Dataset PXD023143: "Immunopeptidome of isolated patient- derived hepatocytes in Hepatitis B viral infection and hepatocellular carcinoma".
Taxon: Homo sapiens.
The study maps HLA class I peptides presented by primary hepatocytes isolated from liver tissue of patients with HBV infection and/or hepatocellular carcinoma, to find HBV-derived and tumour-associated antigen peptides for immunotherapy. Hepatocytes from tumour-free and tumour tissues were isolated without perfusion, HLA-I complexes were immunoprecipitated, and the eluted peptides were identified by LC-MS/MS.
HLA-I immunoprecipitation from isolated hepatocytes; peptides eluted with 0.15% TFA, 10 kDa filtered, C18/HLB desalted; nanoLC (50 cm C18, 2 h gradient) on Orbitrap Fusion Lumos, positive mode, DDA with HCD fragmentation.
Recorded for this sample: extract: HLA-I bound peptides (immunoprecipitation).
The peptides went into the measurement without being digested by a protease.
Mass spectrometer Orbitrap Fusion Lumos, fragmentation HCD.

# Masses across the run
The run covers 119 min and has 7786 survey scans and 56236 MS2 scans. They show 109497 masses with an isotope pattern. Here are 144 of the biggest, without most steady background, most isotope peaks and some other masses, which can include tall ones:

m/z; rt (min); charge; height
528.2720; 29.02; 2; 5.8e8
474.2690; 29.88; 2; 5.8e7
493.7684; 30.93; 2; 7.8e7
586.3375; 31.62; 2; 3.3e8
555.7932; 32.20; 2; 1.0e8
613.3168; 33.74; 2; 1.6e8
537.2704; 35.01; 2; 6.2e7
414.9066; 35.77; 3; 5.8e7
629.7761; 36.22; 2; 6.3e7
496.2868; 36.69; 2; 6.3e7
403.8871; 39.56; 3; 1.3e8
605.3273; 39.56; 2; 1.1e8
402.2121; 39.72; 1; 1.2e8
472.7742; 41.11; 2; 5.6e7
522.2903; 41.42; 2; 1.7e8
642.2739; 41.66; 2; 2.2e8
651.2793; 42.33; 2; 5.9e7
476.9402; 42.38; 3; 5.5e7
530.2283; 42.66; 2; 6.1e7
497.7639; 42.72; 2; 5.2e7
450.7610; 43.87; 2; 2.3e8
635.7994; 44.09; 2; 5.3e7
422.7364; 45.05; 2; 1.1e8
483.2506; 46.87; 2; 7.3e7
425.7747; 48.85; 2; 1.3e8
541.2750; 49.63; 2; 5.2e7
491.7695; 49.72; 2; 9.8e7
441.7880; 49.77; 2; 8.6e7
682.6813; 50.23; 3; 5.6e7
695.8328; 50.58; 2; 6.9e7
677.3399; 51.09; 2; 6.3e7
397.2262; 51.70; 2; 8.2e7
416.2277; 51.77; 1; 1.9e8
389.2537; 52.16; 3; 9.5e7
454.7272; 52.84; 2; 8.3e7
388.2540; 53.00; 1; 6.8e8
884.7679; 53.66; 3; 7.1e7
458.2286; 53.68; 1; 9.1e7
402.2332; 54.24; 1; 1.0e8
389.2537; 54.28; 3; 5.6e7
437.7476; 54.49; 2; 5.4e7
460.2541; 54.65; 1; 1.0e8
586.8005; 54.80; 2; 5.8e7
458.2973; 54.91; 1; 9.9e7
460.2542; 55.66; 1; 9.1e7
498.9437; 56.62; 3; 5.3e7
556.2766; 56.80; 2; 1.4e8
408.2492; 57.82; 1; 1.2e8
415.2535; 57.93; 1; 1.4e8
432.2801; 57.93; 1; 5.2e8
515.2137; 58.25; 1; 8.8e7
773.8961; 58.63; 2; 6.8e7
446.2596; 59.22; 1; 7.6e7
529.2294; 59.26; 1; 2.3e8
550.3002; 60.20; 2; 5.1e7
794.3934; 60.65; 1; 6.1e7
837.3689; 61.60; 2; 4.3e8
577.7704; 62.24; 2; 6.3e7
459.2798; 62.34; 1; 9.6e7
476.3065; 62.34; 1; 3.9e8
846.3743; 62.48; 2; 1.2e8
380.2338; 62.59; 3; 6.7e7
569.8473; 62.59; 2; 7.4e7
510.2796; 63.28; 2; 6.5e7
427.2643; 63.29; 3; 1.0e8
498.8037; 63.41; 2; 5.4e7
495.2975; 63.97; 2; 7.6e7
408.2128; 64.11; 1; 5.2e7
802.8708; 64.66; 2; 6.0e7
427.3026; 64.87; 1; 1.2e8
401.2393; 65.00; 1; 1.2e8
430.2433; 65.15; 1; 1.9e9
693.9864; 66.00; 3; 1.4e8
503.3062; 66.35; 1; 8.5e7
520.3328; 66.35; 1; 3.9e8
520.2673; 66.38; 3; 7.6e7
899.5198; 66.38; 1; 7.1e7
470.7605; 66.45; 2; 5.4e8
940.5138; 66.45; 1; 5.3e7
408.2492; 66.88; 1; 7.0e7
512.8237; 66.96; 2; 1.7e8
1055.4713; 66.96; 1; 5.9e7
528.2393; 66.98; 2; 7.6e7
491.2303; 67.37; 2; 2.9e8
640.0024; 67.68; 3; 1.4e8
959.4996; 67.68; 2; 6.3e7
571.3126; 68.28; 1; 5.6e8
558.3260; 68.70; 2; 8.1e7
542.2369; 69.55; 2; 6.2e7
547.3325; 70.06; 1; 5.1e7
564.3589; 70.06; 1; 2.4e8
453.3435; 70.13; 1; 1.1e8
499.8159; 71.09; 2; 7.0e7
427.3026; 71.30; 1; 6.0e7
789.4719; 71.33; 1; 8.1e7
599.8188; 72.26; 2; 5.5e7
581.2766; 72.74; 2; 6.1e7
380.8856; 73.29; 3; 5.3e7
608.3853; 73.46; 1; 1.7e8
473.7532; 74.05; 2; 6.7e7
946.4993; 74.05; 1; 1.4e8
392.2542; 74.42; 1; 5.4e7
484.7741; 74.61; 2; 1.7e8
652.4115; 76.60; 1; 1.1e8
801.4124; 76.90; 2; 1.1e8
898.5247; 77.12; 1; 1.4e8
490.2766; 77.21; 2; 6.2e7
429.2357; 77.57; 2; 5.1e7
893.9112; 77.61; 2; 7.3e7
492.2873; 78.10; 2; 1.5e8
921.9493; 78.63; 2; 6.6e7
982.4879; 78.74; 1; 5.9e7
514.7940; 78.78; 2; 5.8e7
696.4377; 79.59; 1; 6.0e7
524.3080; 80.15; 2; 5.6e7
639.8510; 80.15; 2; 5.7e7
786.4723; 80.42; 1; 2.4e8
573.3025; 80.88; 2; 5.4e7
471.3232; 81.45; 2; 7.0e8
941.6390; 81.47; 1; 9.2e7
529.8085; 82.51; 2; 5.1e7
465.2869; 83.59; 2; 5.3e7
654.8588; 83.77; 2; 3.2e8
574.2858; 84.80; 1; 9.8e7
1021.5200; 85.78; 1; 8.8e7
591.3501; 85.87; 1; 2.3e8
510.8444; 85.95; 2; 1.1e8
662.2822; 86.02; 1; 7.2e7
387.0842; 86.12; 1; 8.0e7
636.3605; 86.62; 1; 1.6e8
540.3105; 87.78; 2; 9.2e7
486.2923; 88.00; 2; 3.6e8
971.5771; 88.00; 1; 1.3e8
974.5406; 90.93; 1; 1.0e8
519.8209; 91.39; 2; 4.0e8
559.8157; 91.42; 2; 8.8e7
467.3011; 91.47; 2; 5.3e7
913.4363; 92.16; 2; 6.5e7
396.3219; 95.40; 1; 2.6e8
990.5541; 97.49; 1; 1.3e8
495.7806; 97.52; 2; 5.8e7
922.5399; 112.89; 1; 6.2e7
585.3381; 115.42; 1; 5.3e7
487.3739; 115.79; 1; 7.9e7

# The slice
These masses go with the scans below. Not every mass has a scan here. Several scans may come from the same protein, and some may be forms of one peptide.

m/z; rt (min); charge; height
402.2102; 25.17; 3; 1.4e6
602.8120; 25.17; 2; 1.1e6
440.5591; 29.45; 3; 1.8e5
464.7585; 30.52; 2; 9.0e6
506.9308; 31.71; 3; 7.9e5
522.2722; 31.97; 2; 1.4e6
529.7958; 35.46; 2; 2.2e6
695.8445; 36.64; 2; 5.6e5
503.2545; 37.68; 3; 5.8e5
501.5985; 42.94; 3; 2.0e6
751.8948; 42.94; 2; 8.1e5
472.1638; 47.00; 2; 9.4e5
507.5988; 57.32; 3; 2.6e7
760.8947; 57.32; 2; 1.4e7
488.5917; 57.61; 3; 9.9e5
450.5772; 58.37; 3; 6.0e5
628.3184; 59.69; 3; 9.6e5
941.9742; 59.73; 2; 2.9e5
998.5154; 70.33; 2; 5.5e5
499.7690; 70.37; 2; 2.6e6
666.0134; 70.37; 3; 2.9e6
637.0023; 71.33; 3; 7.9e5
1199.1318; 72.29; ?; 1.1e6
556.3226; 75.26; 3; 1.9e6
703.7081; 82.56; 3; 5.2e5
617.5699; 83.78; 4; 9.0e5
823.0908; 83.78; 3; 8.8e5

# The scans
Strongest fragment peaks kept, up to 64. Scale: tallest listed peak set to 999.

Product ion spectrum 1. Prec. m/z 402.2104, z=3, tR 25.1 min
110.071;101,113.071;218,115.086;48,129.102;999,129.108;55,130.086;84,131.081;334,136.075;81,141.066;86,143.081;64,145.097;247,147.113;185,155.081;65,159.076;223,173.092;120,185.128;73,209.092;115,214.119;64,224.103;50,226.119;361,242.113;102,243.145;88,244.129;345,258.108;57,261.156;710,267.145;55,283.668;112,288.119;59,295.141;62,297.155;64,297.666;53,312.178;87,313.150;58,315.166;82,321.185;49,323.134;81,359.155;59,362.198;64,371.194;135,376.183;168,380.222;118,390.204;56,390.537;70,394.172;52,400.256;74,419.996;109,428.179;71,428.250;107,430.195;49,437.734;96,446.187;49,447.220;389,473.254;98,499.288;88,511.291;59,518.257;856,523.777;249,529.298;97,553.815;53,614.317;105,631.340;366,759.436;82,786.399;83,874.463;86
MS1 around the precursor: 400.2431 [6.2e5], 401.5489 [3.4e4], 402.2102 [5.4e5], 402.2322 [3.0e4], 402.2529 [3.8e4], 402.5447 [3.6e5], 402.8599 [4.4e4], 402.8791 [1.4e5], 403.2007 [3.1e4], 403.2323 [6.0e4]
Candidates:
- GTTADKIAADNK (secure, 99%)
Source protein: Immunoglobulin G-binding protein A (spa, P38507, Staphylococcus aureus), a common contaminant
Matched peaks:
ion	m/z
y1-H2O	129.102
y5	518.257
y2	261.156
y4	447.220
y6	631.340
y2-NH3	244.129
y2(2+)	131.081
y10(2+)	523.777
TA-CO internal	145.097
b2	159.076
y1	147.113
y3	376.183
b8-NH3(2+)	371.194
TA internal	173.092
y7(2+)	380.222
ADKI internal	428.250
y6-NH3	614.317
b3-H2O	242.113
y9(2+)	473.254
y8(2+)	437.734
y2-H2O	243.145
y8	874.463
b2-H2O	141.066
y1-NH3	130.086
ADK internal	315.166
y7	759.436
IA internal	185.128
b5-H2O	428.179
TA-H2O internal	155.081
AA internal	143.081
TAD internal	288.119
y3-NH3	359.155
b4-H2O	313.150
AAD internal	258.108
y4-NH3	430.195
b5	446.187
AA-CO internal	115.086

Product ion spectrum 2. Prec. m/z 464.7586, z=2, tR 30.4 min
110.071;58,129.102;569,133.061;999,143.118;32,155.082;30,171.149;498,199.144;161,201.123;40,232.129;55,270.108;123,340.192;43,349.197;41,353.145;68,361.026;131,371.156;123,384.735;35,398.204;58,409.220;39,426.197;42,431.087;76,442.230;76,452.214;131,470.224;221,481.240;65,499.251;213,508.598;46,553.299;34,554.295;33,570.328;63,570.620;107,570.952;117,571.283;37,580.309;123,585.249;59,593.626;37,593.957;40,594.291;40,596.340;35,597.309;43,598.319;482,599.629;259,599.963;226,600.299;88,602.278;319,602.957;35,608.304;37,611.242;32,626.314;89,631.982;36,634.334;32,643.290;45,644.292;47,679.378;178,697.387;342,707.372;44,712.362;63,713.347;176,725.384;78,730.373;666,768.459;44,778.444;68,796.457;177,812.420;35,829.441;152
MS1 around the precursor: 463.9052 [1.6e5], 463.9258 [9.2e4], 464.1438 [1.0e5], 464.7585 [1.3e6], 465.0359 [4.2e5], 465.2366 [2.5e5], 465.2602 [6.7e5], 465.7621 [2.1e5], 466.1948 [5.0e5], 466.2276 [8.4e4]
Candidates:
- VVKPGDTVN (secure, 99%)
Source protein: Immunoglobulin G-binding protein A (spa, P38507, Staphylococcus aureus), a common contaminant
Matched peaks:
ion	m/z
y1	133.061
y7	730.373
a2	171.149
b7	697.387
y6	602.278
PGDTV internal	470.224
b7-H2O	679.378
b8	796.457
y7-NH3	713.347
b2	199.144
y8	829.441
PGDT internal	371.156
PGD internal	270.108
b8-H2O	778.444
y7-H2O	712.362
y6-NH3	585.249
KPGD internal	398.204
y2	232.129
a8	768.459
b7-H2O(2+)	340.192
b7(2+)	349.197
TV internal	201.123
b6	596.340
y8-NH3	812.420
PG internal	155.082

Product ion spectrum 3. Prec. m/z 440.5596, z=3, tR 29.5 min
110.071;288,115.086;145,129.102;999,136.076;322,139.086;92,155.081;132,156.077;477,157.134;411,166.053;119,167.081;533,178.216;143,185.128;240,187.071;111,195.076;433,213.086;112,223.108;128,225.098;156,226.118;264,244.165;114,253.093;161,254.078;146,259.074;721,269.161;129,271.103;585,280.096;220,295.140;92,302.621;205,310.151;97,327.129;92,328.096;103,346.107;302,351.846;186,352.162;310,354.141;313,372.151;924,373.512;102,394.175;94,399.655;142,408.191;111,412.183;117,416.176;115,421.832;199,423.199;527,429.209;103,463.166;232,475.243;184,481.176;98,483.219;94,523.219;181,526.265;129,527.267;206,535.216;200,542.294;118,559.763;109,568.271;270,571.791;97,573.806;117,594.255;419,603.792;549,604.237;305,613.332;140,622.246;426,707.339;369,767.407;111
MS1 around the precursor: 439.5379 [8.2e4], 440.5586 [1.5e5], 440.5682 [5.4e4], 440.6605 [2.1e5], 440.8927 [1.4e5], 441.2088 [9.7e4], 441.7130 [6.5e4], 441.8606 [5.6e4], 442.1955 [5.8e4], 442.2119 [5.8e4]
Candidates:
- IAADNKLADKNM[Oxidation] (secure, 99%)
Source protein: Immunoglobulin G-binding protein A (spa, P38507, Staphylococcus aureus), a common contaminant
Matched peaks:
ion	m/z
AADN internal	372.151
y11(2+)	603.792
y5	594.255
a2	157.134
y6	707.339
y10(2+)	568.271
b2	185.128
y2	280.096
y8(2+)	475.243
y4	523.219
b6	613.332
y1	166.053
y3	408.191
y10-NH3(2+)	559.763
ADNK internal	429.209
y11-CH4SO(2+)	571.791

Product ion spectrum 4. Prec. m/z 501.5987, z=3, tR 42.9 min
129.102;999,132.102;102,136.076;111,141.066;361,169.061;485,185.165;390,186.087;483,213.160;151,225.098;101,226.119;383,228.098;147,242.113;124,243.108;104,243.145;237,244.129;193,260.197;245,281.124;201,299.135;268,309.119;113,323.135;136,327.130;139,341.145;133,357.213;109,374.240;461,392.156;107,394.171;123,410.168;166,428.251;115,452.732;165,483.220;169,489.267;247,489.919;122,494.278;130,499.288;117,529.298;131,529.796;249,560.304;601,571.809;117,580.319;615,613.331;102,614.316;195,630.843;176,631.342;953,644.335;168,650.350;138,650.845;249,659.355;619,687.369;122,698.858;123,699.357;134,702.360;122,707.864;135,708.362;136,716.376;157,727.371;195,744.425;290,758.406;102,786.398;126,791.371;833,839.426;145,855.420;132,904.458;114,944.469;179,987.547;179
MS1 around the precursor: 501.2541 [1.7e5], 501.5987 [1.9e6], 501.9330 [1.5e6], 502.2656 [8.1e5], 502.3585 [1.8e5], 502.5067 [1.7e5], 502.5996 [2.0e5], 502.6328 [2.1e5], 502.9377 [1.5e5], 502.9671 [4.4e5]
Candidates:
- ANGTTADKIAADNKL (secure, 99%)
Source protein: Immunoglobulin G-binding protein A (spa, P38507, Staphylococcus aureus), a common contaminant
Matched peaks:
ion	m/z
y6	631.342
y13(2+)	659.355
y11(2+)	580.319
y5	560.304
b2-NH3	169.061
b2	186.087
y3	374.240
y7	744.425
y10(2+)	529.796
y13-NH3(2+)	650.845
y4	489.267
y2	260.197
NK internal	243.145
y6-NH3	614.316
DK internal	244.129
y9	987.547
y12(2+)	630.843
y14(2+)	716.376
b4-NH3	327.130
y13-H2O(2+)	650.350
y14-NH3(2+) 13C	708.362
y14-NH3(2+)	707.864
b9-NH3	855.420
y9(2+)	494.278
y11-NH3(2+)	571.809
y8-NH3(2+)	428.251
y3-NH3	357.213
b3	243.108
y1	132.102
y6-H2O	613.331
b3-H2O	225.098

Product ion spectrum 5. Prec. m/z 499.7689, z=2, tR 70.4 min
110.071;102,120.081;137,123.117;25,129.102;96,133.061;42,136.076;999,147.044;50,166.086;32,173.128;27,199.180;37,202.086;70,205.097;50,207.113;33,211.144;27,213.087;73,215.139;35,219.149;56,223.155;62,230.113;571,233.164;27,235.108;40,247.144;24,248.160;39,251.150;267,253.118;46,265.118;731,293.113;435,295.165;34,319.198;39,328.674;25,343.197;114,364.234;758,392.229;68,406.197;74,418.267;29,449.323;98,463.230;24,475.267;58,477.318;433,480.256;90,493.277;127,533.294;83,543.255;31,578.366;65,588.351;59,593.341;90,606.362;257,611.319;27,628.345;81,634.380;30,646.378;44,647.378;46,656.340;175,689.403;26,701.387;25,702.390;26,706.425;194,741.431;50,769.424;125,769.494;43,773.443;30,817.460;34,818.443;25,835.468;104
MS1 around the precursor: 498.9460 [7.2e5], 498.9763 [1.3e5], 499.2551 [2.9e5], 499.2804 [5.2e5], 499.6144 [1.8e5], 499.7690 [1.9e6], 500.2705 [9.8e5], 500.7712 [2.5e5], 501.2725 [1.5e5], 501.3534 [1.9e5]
Candidates:
- YEILHLPN (secure, 99%)
Source protein: Immunoglobulin G-binding protein A (spa, P38507, Staphylococcus aureus), a common contaminant
Matched peaks:
ion	m/z
imm. Y	136.076
ILH internal	364.234
a2	265.118
y2	230.113
b2	293.113
ILHL internal	477.318
LH internal	251.150
y6	706.425
b5	656.340
EILH internal	493.277
b6	769.424
y3	343.197
y7	835.468
imm. H	110.071
y5	593.341
y4	480.256
a5	628.345
b3	406.197
y2-NH3	213.087
LH-CO internal	223.155
a6	741.431
y1	133.061
y7-H2O	817.460
LP internal	211.144
y6-NH3	689.403
y7-NH3	818.443
b5(2+)	328.674
y4-NH3	463.230
Probable second peptide in the scan: SKTLGVDFIDVATK [z=3] - y2 248.160, y3 319.198, y4 418.267, y5 533.294, y6 646.378, b7 701.387

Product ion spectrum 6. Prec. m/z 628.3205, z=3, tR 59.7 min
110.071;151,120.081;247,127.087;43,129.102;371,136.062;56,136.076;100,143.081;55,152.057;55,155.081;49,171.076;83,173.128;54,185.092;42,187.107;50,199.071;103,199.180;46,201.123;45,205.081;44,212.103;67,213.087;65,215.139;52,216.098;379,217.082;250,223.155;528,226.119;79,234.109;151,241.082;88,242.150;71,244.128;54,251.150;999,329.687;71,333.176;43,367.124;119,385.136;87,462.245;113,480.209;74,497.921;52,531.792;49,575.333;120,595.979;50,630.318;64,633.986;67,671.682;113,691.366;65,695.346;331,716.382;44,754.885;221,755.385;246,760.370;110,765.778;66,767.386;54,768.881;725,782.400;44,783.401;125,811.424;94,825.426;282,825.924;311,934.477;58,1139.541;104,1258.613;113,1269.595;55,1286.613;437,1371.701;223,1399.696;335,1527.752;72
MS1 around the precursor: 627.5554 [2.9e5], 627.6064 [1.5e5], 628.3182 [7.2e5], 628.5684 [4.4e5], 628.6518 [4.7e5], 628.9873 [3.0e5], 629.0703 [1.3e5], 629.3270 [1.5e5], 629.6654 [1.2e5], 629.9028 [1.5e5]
Candidates:
- HLPNLTEEQRNGFIQS (probable, 90%)
Source protein: Immunoglobulin G-binding protein A (spa, P38507, Staphylococcus aureus), a common contaminant
Matched peaks:
ion	m/z
b2	251.150
b13(2+)	768.881
a2	223.155
y2-H2O	216.098
b12(2+)	695.346
b14(2+) 13C	825.924
b14(2+)	825.426
y2-NH3	217.082
imm. F	120.081
y2	234.109
imm. H	110.071
b5	575.333
b4	462.245
b13-NH3(2+)	760.370
b6-H2O(2+)	329.687
IQ internal	242.150
PN internal	212.103
LT internal	215.139

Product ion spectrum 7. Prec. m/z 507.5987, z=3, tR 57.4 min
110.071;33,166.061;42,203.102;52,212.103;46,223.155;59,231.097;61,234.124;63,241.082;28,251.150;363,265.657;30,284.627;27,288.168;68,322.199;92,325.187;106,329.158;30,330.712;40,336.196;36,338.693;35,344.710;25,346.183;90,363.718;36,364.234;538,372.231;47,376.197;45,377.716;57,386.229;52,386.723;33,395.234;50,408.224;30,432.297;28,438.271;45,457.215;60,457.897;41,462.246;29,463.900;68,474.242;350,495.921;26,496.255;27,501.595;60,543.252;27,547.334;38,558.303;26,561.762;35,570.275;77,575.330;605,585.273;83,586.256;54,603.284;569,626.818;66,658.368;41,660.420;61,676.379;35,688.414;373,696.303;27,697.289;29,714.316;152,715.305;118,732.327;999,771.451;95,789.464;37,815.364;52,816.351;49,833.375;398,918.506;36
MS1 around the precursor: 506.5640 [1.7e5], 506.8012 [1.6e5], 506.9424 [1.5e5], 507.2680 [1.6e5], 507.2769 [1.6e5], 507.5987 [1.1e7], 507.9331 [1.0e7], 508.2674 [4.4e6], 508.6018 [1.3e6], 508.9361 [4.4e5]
Candidates:
- LHLPNLTEEQRNG (secure, 99%)
Source protein: Immunoglobulin G-binding protein A (spa, P38507, Staphylococcus aureus), a common contaminant
Matched peaks:
ion	m/z
y6	732.327
b5	575.330
y5	603.284
b3	364.234
y7	833.375
b6	688.414
b2	251.150
y4	474.242
y6-H2O	714.316
y6-NH3	715.305
LPN internal	325.187
b7-H2O	771.451
y3	346.183
y5-H2O	585.273
y10-H2O(2+)	570.275
b5(2+)	288.168
y11-H2O(2+)	626.818
TE internal	231.097
a6	660.420
y4-NH3	457.215
precursor-H2O(3+)	501.595
a2	223.155
y5-NH3	586.256
y7-H2O	815.364
TE-CO internal	203.102
b7-H2O(2+)	386.229
b7(2+)	395.234
y7-NH3	816.351
PN internal	212.103
LPNL internal	438.271
a5	547.334
b7	789.464
b8	918.506
b6-NH3(2+)	336.196
b7-NH3(2+)	386.723
imm. H	110.071
y3-NH3	329.158
HLPN internal	462.246
EEQR internal	543.252
b5-NH3	558.303
b6(2+)	344.710

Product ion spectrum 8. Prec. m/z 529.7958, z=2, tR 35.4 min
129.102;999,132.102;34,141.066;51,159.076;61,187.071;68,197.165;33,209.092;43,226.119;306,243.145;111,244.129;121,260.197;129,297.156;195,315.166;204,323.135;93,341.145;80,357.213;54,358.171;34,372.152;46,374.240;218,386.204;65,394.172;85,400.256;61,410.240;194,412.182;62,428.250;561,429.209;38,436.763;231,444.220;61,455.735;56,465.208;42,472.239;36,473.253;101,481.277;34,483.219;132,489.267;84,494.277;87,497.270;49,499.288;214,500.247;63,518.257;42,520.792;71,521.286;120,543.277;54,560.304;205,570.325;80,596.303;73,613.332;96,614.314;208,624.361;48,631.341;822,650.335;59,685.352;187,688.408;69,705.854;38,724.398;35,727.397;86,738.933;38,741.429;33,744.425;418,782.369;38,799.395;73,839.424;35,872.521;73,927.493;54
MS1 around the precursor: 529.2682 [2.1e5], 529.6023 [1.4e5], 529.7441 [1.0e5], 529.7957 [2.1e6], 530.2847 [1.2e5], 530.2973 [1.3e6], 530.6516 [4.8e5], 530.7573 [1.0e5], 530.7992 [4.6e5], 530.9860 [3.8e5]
Against scan 4, this peptide measures about 444.20 Da lighter. Shared peaks include that scan's y1, y2, y3, y4, y5, y6, y7 and y9(2+).
Candidates:
- ADKIAADNKL (secure, 99%)
Source protein: Immunoglobulin G-binding protein A (spa, P38507, Staphylococcus aureus), a common contaminant
Matched peaks:
ion	m/z
y6	631.341
b4	428.250
y7	744.425
y8(2+)	436.763
y3	374.240
b5	499.288
y6-NH3	614.314
y5	560.304
b3	315.166
b3-H2O	297.156
b4-H2O	410.240
b7	685.352
y2	260.197
DK internal	244.129
precursor-NH3(2+)	521.286
NK internal	243.145
y6-H2O	613.332
y9(2+)	494.277
y7-NH3	727.397
y4	489.267
b6	570.325
b8	799.395
y8	872.521
precursor-H2O(2+)	520.792
b2	187.071
a2	159.076
a4	400.256
b9-NH3(2+)	455.735
y3-NH3	357.213
b9	927.493
y5-NH3	543.277
AADN internal	372.152
b8-NH3	782.369
ADNK internal	429.209
y4-NH3	472.239
b5-H2O	481.277
y1	132.102
DNK internal	358.171

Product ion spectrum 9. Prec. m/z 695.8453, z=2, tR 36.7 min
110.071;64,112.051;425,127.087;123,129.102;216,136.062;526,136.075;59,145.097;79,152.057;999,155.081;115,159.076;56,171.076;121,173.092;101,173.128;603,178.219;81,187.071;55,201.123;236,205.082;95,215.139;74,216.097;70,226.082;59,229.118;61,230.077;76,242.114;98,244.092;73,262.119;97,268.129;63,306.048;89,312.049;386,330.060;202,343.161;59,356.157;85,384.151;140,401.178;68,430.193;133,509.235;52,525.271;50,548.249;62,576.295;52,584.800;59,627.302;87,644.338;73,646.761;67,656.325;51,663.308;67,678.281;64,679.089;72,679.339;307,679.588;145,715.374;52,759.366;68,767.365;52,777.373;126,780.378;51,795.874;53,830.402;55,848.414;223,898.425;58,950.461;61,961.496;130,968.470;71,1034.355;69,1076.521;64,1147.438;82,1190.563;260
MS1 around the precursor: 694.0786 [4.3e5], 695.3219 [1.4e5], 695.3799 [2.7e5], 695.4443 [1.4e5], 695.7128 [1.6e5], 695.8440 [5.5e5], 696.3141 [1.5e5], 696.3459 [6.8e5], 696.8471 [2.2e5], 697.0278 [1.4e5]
Candidates:
- TVNDIAKANGTTAD (probable, 90%)
Source protein: Immunoglobulin G-binding protein A (spa, P38507, Staphylococcus aureus), a common contaminant
Matched peaks:
ion	m/z
a2	173.128
y12	1190.563
b2	201.123
y9	848.414
b4	430.193
y10	961.496
y8	777.373
y2	205.082
y8-H2O	759.366
y11	1076.521
NDI internal	343.161
b12-H2O(2+)	584.800
y2-H2O	187.071
y9-H2O	830.402
b5-H2O	525.271

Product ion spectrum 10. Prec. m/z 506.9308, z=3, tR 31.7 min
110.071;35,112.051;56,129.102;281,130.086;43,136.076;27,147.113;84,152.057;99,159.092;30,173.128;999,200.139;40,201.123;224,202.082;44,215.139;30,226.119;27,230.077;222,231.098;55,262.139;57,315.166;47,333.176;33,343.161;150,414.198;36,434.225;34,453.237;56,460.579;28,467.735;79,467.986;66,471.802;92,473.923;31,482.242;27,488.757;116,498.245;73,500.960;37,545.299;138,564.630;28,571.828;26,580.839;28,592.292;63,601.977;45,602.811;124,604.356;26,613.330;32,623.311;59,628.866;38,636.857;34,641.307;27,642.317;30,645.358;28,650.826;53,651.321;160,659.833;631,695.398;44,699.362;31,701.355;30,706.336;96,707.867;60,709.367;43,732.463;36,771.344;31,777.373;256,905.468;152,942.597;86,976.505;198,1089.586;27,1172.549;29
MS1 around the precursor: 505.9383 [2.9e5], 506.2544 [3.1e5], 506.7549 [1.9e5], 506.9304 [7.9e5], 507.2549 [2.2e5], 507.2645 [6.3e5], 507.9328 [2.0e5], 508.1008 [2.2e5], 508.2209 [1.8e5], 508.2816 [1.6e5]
Against scan 9, this peptide measures about 128.09 Da heavier. The peaks in common include scan 9's b2. Shifted by that mass: scan 9's y2 to 333.176 (y3 here), y8 to 905.468 (y9 here), y9 to 976.505 (y10 here), y10 to 1089.586 (y11 here).
Candidates:
- TVNDIAKANGTTADK (secure, 99%)
Source protein: Immunoglobulin G-binding protein A (spa, P38507, Staphylococcus aureus), a common contaminant
Matched peaks:
ion	m/z
a2	173.128
y13(2+)	659.833
y1-H2O	129.102
y8	777.373
b2	201.123
ND internal	230.077
y10	976.505
y13-NH3(2+)	651.321
y9	905.468
NDI internal	343.161
y11(2+)	545.299
y12(2+)	602.811
y10(2+)	488.757
y7	706.336
y1	147.113
y6	592.292
y2	262.139
y9(2+)	453.237
y13-H2O(2+)	650.826
b3	315.166
ND-CO internal	202.082
y14(2+)	709.367
y1-NH3	130.086
AK internal	200.139
NDIA internal	414.198
y4	434.225
y3	333.176
y11	1089.586

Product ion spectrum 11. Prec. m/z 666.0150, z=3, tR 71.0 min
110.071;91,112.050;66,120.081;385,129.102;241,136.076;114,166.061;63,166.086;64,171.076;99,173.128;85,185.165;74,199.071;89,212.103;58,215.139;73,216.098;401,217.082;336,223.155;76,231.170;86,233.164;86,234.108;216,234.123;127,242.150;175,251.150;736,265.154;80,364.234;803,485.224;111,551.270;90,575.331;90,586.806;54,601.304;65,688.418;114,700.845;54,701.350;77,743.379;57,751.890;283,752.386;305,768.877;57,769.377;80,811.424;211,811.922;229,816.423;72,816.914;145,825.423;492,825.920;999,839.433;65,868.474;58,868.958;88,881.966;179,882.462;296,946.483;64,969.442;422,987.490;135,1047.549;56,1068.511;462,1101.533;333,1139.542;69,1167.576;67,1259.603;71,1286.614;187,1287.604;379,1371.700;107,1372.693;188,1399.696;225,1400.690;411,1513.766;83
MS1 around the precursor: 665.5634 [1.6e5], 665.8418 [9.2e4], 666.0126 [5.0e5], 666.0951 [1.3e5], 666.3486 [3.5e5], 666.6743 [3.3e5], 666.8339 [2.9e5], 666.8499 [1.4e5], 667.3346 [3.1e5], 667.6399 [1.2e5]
Against scan 6, the neutral mass is about 113.08 Da heavier. The peaks in common include scan 6's y2. Moved by the same mass, divided by the ion's charge: scan 6's b2 to 364.234 (b3 here), b4 to 575.331 (b5 here), b5 to 688.418 (b6 here), b12(2+) to 751.890 (b13(2+) here), b13(2+) to 825.423 (b14(2+) here).
Candidates:
- LHLPNLTEEQRNGFIQS (secure, 99%)
Source protein: Immunoglobulin G-binding protein A (spa, P38507, Staphylococcus aureus), a common contaminant
Matched peaks:
ion	m/z
b3	364.234
b2	251.150
b14(2+)	825.423
y2-H2O	216.098
imm. F	120.081
y2-NH3	217.082
b13(2+) 13C	752.386
b15(2+) 13C	882.462
b13(2+)	751.890
y2	234.108
b15(2+)	881.966
b6	688.418
imm. H	110.071
b5	575.331
a2	223.155
b14-H2O(2+)	816.423
b13-NH3(2+)	743.379
b9	1047.549

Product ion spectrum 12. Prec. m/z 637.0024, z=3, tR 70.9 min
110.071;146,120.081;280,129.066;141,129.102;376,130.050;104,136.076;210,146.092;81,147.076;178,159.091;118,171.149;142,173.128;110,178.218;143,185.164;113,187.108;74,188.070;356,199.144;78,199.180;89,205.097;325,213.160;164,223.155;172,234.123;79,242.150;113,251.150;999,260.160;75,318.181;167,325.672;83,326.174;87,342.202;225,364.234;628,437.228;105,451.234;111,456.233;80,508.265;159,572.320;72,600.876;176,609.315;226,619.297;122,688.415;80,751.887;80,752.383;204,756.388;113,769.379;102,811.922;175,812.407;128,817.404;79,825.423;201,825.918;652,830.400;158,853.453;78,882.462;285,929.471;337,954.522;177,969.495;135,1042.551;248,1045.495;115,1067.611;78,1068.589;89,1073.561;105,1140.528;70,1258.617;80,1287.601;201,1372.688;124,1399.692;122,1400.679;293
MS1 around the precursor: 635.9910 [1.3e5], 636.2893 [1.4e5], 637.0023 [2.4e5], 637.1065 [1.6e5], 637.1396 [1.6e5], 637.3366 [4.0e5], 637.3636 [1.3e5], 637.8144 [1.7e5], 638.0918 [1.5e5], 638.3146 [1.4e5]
Against scan 11, the neutral mass is about 87.04 Da lighter. Recurring here: that scan's b2, b3, b6, b13(2+) and b14(2+). Shifted by that mass: that scan's y2 to 147.076 (y1 here).
Candidates:
- LHLPNLTEEQRNGFIQ (probable, 90%)
Source protein: Immunoglobulin G-binding protein A (spa, P38507, Staphylococcus aureus), a common contaminant
Matched peaks:
ion	m/z
b2	251.150
b3	364.234
imm. F	120.081
b14(2+)	825.423
y1	147.076
a2	223.155
GFI internal	318.181
imm. H	110.071
y1-H2O	129.066
y2-H2O	242.150
y1-NH3	130.050
QRNG internal	456.233
b6	688.415
b13(2+)	751.887
y2	260.160

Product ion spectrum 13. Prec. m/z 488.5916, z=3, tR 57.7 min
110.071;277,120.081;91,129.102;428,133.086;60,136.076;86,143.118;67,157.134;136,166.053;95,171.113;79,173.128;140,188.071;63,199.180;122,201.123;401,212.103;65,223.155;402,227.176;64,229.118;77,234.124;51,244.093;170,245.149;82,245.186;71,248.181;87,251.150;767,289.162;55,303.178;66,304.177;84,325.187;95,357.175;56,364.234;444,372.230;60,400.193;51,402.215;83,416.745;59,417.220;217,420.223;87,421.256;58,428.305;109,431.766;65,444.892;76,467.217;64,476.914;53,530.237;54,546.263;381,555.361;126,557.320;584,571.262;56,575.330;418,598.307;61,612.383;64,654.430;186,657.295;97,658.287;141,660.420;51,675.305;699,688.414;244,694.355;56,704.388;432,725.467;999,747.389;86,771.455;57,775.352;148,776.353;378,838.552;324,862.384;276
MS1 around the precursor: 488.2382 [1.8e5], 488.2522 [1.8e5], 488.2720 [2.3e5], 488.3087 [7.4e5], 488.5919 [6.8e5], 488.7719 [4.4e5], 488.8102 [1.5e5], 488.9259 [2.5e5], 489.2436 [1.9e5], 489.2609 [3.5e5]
Relative to scan 7, the neutral mass is about 57.02 Da lighter. Recurring here: scan 7's b2, b3, b5 and b6. Moved by the same mass: that scan's y3 to 289.162 (y2 here), y4 to 417.220 (y3 here), y5 to 546.263 (y4 here), y6 to 675.305 (y5 here), y7 to 776.353 (y6 here).
Candidates:
- LHLPNLTEEQRN (secure, 99%)
Source protein: Immunoglobulin G-binding protein A (spa, P38507, Staphylococcus aureus), a common contaminant
Matched peaks:
ion	m/z
b2	251.150
y5	675.305
b5-H2O	557.320
b3	364.234
b5	575.330
a2	223.155
y4	546.263
y6	776.353
imm. H	110.071
b6	688.414
y3	417.220
y5-H2O	657.295
LPN internal	325.187
PN internal	212.103
y10-H2O(2+)	598.307
b7-H2O	771.455
y2	289.162
a6	660.420
y3-NH3	400.193
Probable second peptide in the scan: HLAVVAPRL [z=2] - b4 421.256, y5 555.361, y6 654.430, y7 725.467, y8 838.552

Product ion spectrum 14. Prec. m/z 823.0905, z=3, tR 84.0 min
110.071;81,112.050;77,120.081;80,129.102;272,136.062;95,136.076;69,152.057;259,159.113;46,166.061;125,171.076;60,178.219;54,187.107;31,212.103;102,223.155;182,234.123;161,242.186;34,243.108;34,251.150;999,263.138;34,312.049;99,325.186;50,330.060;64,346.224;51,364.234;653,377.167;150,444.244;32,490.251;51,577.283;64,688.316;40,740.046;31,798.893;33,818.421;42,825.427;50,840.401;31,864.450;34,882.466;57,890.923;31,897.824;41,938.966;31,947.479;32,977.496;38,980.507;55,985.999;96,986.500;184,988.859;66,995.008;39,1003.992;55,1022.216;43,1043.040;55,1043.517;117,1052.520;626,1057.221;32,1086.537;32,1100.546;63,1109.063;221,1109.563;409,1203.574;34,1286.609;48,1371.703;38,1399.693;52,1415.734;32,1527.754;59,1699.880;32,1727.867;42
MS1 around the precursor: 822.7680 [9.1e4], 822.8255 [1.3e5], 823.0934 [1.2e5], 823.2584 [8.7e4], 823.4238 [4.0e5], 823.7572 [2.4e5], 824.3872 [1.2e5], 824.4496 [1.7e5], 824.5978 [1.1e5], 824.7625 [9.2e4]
Against scan 11, the neutral mass is about 471.23 Da heavier. The peaks in common include scan 11's b2, b3 and b14(2+).
Candidates:
- LHLPNLTEEQRNGFIQSLKDD (probable, 90%)
Source protein: Immunoglobulin G-binding protein A (spa, P38507, Staphylococcus aureus), a common contaminant
Matched peaks:
ion	m/z
b2	251.150
b3	364.234
y18(2+)	1052.520
y19(2+) 13C	1109.563
y19(2+)	1109.063
a2	223.155
y3	377.167
y18-H2O(2+)	1043.517
PN internal	212.103
imm. H	110.071
imm. F	120.081
y5	577.283
y19-NH3(2+)	1100.546
y17(2+)	1003.992
b17-H2O(2+)	980.507
b3-H2O	346.224
y4	490.251
LPN internal	325.186
b14(2+)	825.427
y7	818.421
y6-NH3	688.316
LK internal	242.186
y8-H2O	947.479
SLKD internal	444.244

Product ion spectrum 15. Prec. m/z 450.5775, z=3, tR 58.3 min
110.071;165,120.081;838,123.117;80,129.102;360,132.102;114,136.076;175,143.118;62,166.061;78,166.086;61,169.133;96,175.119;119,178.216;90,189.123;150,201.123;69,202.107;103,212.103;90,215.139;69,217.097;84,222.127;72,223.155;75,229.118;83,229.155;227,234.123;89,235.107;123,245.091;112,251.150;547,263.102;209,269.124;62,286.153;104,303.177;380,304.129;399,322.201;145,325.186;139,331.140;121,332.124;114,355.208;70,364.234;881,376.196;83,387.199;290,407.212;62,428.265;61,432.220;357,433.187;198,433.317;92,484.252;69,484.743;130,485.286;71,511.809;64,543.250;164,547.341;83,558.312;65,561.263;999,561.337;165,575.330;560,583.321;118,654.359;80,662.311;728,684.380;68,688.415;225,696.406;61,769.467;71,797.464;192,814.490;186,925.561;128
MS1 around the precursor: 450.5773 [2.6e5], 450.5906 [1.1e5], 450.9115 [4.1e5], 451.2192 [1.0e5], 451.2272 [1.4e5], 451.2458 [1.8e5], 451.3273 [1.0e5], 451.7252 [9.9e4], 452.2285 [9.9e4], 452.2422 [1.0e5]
Against scan 13, this peptide measures about 114.04 Da lighter. Shared peaks include that scan's b2, b3, b5 and b6. Shifted by that mass: that scan's y2 to 175.119 (y1 here), y3 to 303.177 (y2 here), y4 to 432.220 (y3 here), y5 to 561.263 (y4 here), y6 to 662.311 (y5 here).
Candidates:
- LHLPNLTEEQR (secure, 99%)
Source protein: Immunoglobulin G-binding protein A (spa, P38507, Staphylococcus aureus), a common contaminant
Matched peaks:
ion	m/z
y4	561.263
b3	364.234
y5	662.311
b5	575.330
b2	251.150
y2	303.177
y3	432.220
b6	688.415
imm. H	110.071
y4-H2O	543.250
LPN internal	325.186
y8-H2O(2+)	484.743
y1	175.119
y2-NH3	286.153
PN internal	212.103
a2	223.155
LT internal	215.139

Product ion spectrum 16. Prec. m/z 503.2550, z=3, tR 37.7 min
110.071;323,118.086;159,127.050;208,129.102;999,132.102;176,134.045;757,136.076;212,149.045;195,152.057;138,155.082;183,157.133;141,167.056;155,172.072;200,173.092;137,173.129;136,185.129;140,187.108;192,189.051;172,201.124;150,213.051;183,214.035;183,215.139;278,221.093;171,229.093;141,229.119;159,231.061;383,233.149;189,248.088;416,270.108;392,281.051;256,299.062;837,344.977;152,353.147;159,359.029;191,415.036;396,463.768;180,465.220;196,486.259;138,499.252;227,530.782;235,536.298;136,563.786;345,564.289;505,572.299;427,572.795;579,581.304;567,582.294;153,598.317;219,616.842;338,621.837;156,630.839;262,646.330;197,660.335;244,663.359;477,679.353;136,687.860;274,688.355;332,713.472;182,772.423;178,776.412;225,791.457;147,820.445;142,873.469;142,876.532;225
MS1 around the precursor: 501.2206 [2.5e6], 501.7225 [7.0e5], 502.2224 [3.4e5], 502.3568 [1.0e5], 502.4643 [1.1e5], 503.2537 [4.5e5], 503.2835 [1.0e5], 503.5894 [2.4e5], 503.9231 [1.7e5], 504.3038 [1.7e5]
Candidates:
- GNGVHVVKPGDTVND (secure, 99%)
Source protein: Immunoglobulin G-binding protein A (spa, P38507, Staphylococcus aureus), a common contaminant
Matched peaks:
ion	m/z
y1	134.045
b12-NH3(2+)	572.795
b12(2+)	581.304
b6	564.289
b7	663.359
b12-H2O(2+)	572.299
y2	248.088
PGD internal	270.108
y2-NH3	231.061
imm. H	110.071
b14(2+)	687.860
b13(2+)	630.839
y13-NH3(2+)	660.335
b11(2+)	530.782
b2	172.072
b7-NH3	646.330
b5	465.220
PG internal	155.082
b13-H2O(2+)	621.837
y11-NH3(2+)	582.294
TV internal	201.124
b8	791.457
b3	229.093
a6	536.298
b14-NH3(2+)	679.353
TV-CO internal	173.129

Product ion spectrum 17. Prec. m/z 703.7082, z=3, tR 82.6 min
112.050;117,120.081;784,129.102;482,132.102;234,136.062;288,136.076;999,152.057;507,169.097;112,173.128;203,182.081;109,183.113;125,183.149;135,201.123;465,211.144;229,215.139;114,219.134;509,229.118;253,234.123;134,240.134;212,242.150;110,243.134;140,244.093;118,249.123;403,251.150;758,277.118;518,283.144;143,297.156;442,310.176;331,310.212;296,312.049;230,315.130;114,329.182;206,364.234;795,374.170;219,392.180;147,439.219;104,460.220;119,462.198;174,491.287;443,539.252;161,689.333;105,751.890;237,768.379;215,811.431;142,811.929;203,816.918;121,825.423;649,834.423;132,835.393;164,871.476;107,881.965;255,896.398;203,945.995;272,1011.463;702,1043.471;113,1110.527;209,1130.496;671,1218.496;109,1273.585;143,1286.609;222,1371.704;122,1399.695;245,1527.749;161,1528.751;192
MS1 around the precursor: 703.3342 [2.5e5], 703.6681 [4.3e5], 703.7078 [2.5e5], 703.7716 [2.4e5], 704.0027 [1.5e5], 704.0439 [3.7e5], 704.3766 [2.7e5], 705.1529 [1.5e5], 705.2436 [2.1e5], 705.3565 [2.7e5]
Relative to scan 11, this peptide measures about 113.08 Da heavier. The peaks in common include that scan's b2, b3, b13(2+), b14(2+) and b15(2+).
Candidates:
- LHLPNLTEEQRNGFIQSL (probable, 90%)
Source protein: Immunoglobulin G-binding protein A (spa, P38507, Staphylococcus aureus), a common contaminant
Matched peaks:
ion	m/z
b3	364.234
imm. F	120.081
b2	251.150
b14(2+)	825.423
y2	219.134
y2-H2O	201.123
b16(2+)	945.995
b15(2+)	881.965
b13(2+)	751.890
y1	132.102
y3-H2O	329.182

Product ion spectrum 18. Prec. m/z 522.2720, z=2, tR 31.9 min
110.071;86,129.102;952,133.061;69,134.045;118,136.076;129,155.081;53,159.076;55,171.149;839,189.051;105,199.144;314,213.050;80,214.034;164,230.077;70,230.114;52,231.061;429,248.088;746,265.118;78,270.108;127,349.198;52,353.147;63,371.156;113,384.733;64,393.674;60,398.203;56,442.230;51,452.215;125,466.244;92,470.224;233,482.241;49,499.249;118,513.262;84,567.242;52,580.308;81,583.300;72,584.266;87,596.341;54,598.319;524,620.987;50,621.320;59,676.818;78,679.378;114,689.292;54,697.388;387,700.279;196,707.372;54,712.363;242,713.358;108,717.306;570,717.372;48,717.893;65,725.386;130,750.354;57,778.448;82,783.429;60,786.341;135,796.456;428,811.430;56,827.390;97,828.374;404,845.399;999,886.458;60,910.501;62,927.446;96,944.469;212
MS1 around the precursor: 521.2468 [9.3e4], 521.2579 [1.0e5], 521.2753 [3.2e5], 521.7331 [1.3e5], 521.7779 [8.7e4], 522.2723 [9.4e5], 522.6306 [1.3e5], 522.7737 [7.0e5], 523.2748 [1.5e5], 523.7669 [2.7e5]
Against scan 2, this peptide measures about 115.03 Da heavier. The peaks in common include scan 2's b2, b6, b7, b7(2+) and b8. Shifted by that mass: scan 2's y1 to 248.088 (y2 here), y6 to 717.306 (y7 here), y7 to 845.399 (y8 here), y8 to 944.469 (y9 here).
Candidates:
- VVKPGDTVND (secure, 99%)
Source protein: Immunoglobulin G-binding protein A (spa, P38507, Staphylococcus aureus), a common contaminant
Matched peaks:
ion	m/z
y8	845.399
a2	171.149
y2	248.088
y7	717.306
y2-NH3	231.061
b8	796.456
y8-NH3	828.374
b7	697.388
b2	199.144
PGDTV internal	470.224
y9	944.469
y7-NH3	700.279
PGD internal	270.108
y1	134.045
b7-H2O	679.378
PGDT internal	371.156
y8-H2O	827.390
y9-NH3	927.446
PGDTVN internal	584.266
precursor-H2O(2+)	513.262
b8-H2O	778.448
y2-H2O	230.077
b9	910.501
KPGD internal	398.203
b6	596.341
PG internal	155.081
b7(2+)	349.198

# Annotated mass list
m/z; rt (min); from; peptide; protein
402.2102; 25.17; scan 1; GTTADKIAADNK; spa of Staphylococcus aureus, a contaminant
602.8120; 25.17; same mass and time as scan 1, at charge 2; GTTADKIAADNK; spa of Staphylococcus aureus, a contaminant
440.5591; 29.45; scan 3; IAADNKLADKNM[Oxidation]; spa of Staphylococcus aureus, a contaminant
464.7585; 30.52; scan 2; VVKPGDTVN; spa of Staphylococcus aureus, a contaminant
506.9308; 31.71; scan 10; TVNDIAKANGTTADK; spa of Staphylococcus aureus, a contaminant
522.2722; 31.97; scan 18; VVKPGDTVND; spa of Staphylococcus aureus, a contaminant
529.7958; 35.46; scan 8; ADKIAADNKL; spa of Staphylococcus aureus, a contaminant
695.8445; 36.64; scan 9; TVNDIAKANGTTAD; spa of Staphylococcus aureus, a contaminant
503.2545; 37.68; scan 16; GNGVHVVKPGDTVND; spa of Staphylococcus aureus, a contaminant
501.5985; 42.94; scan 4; ANGTTADKIAADNKL; spa of Staphylococcus aureus, a contaminant
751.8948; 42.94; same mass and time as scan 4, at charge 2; ANGTTADKIAADNKL; spa of Staphylococcus aureus, a contaminant
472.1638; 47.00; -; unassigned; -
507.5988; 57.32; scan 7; LHLPNLTEEQRNG; spa of Staphylococcus aureus, a contaminant
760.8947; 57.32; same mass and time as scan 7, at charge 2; LHLPNLTEEQRNG; spa of Staphylococcus aureus, a contaminant
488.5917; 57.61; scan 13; LHLPNLTEEQRN; spa of Staphylococcus aureus, a contaminant
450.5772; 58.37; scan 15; LHLPNLTEEQR; spa of Staphylococcus aureus, a contaminant
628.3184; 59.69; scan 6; HLPNLTEEQRNGFIQS; spa of Staphylococcus aureus, a contaminant
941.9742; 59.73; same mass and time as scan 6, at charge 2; HLPNLTEEQRNGFIQS; spa of Staphylococcus aureus, a contaminant
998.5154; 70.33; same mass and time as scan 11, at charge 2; LHLPNLTEEQRNGFIQS; spa of Staphylococcus aureus, a contaminant
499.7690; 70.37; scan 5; YEILHLPN; spa of Staphylococcus aureus, a contaminant
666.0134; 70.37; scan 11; LHLPNLTEEQRNGFIQS; spa of Staphylococcus aureus, a contaminant
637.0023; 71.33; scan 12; LHLPNLTEEQRNGFIQ; spa of Staphylococcus aureus, a contaminant
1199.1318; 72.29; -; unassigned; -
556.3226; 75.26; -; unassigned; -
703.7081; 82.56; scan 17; LHLPNLTEEQRNGFIQSL; spa of Staphylococcus aureus, a contaminant
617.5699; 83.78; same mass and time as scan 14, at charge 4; LHLPNLTEEQRNGFIQSLKDD; spa of Staphylococcus aureus, a contaminant
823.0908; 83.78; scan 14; LHLPNLTEEQRNGFIQSLKDD; spa of Staphylococcus aureus, a contaminant

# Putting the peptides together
- Scans 1, 2, 3, 4, 5, 6, 7, 8, 9, 10, 11, 12, 13, 14, 15, 16, 17 and 18: 18 peptides of Immunoglobulin G-binding protein A (spa, P38507, Staphylococcus aureus), a common contaminant. These scans cover residues 225-232, 286-306 and 411-448 of its 508 residues.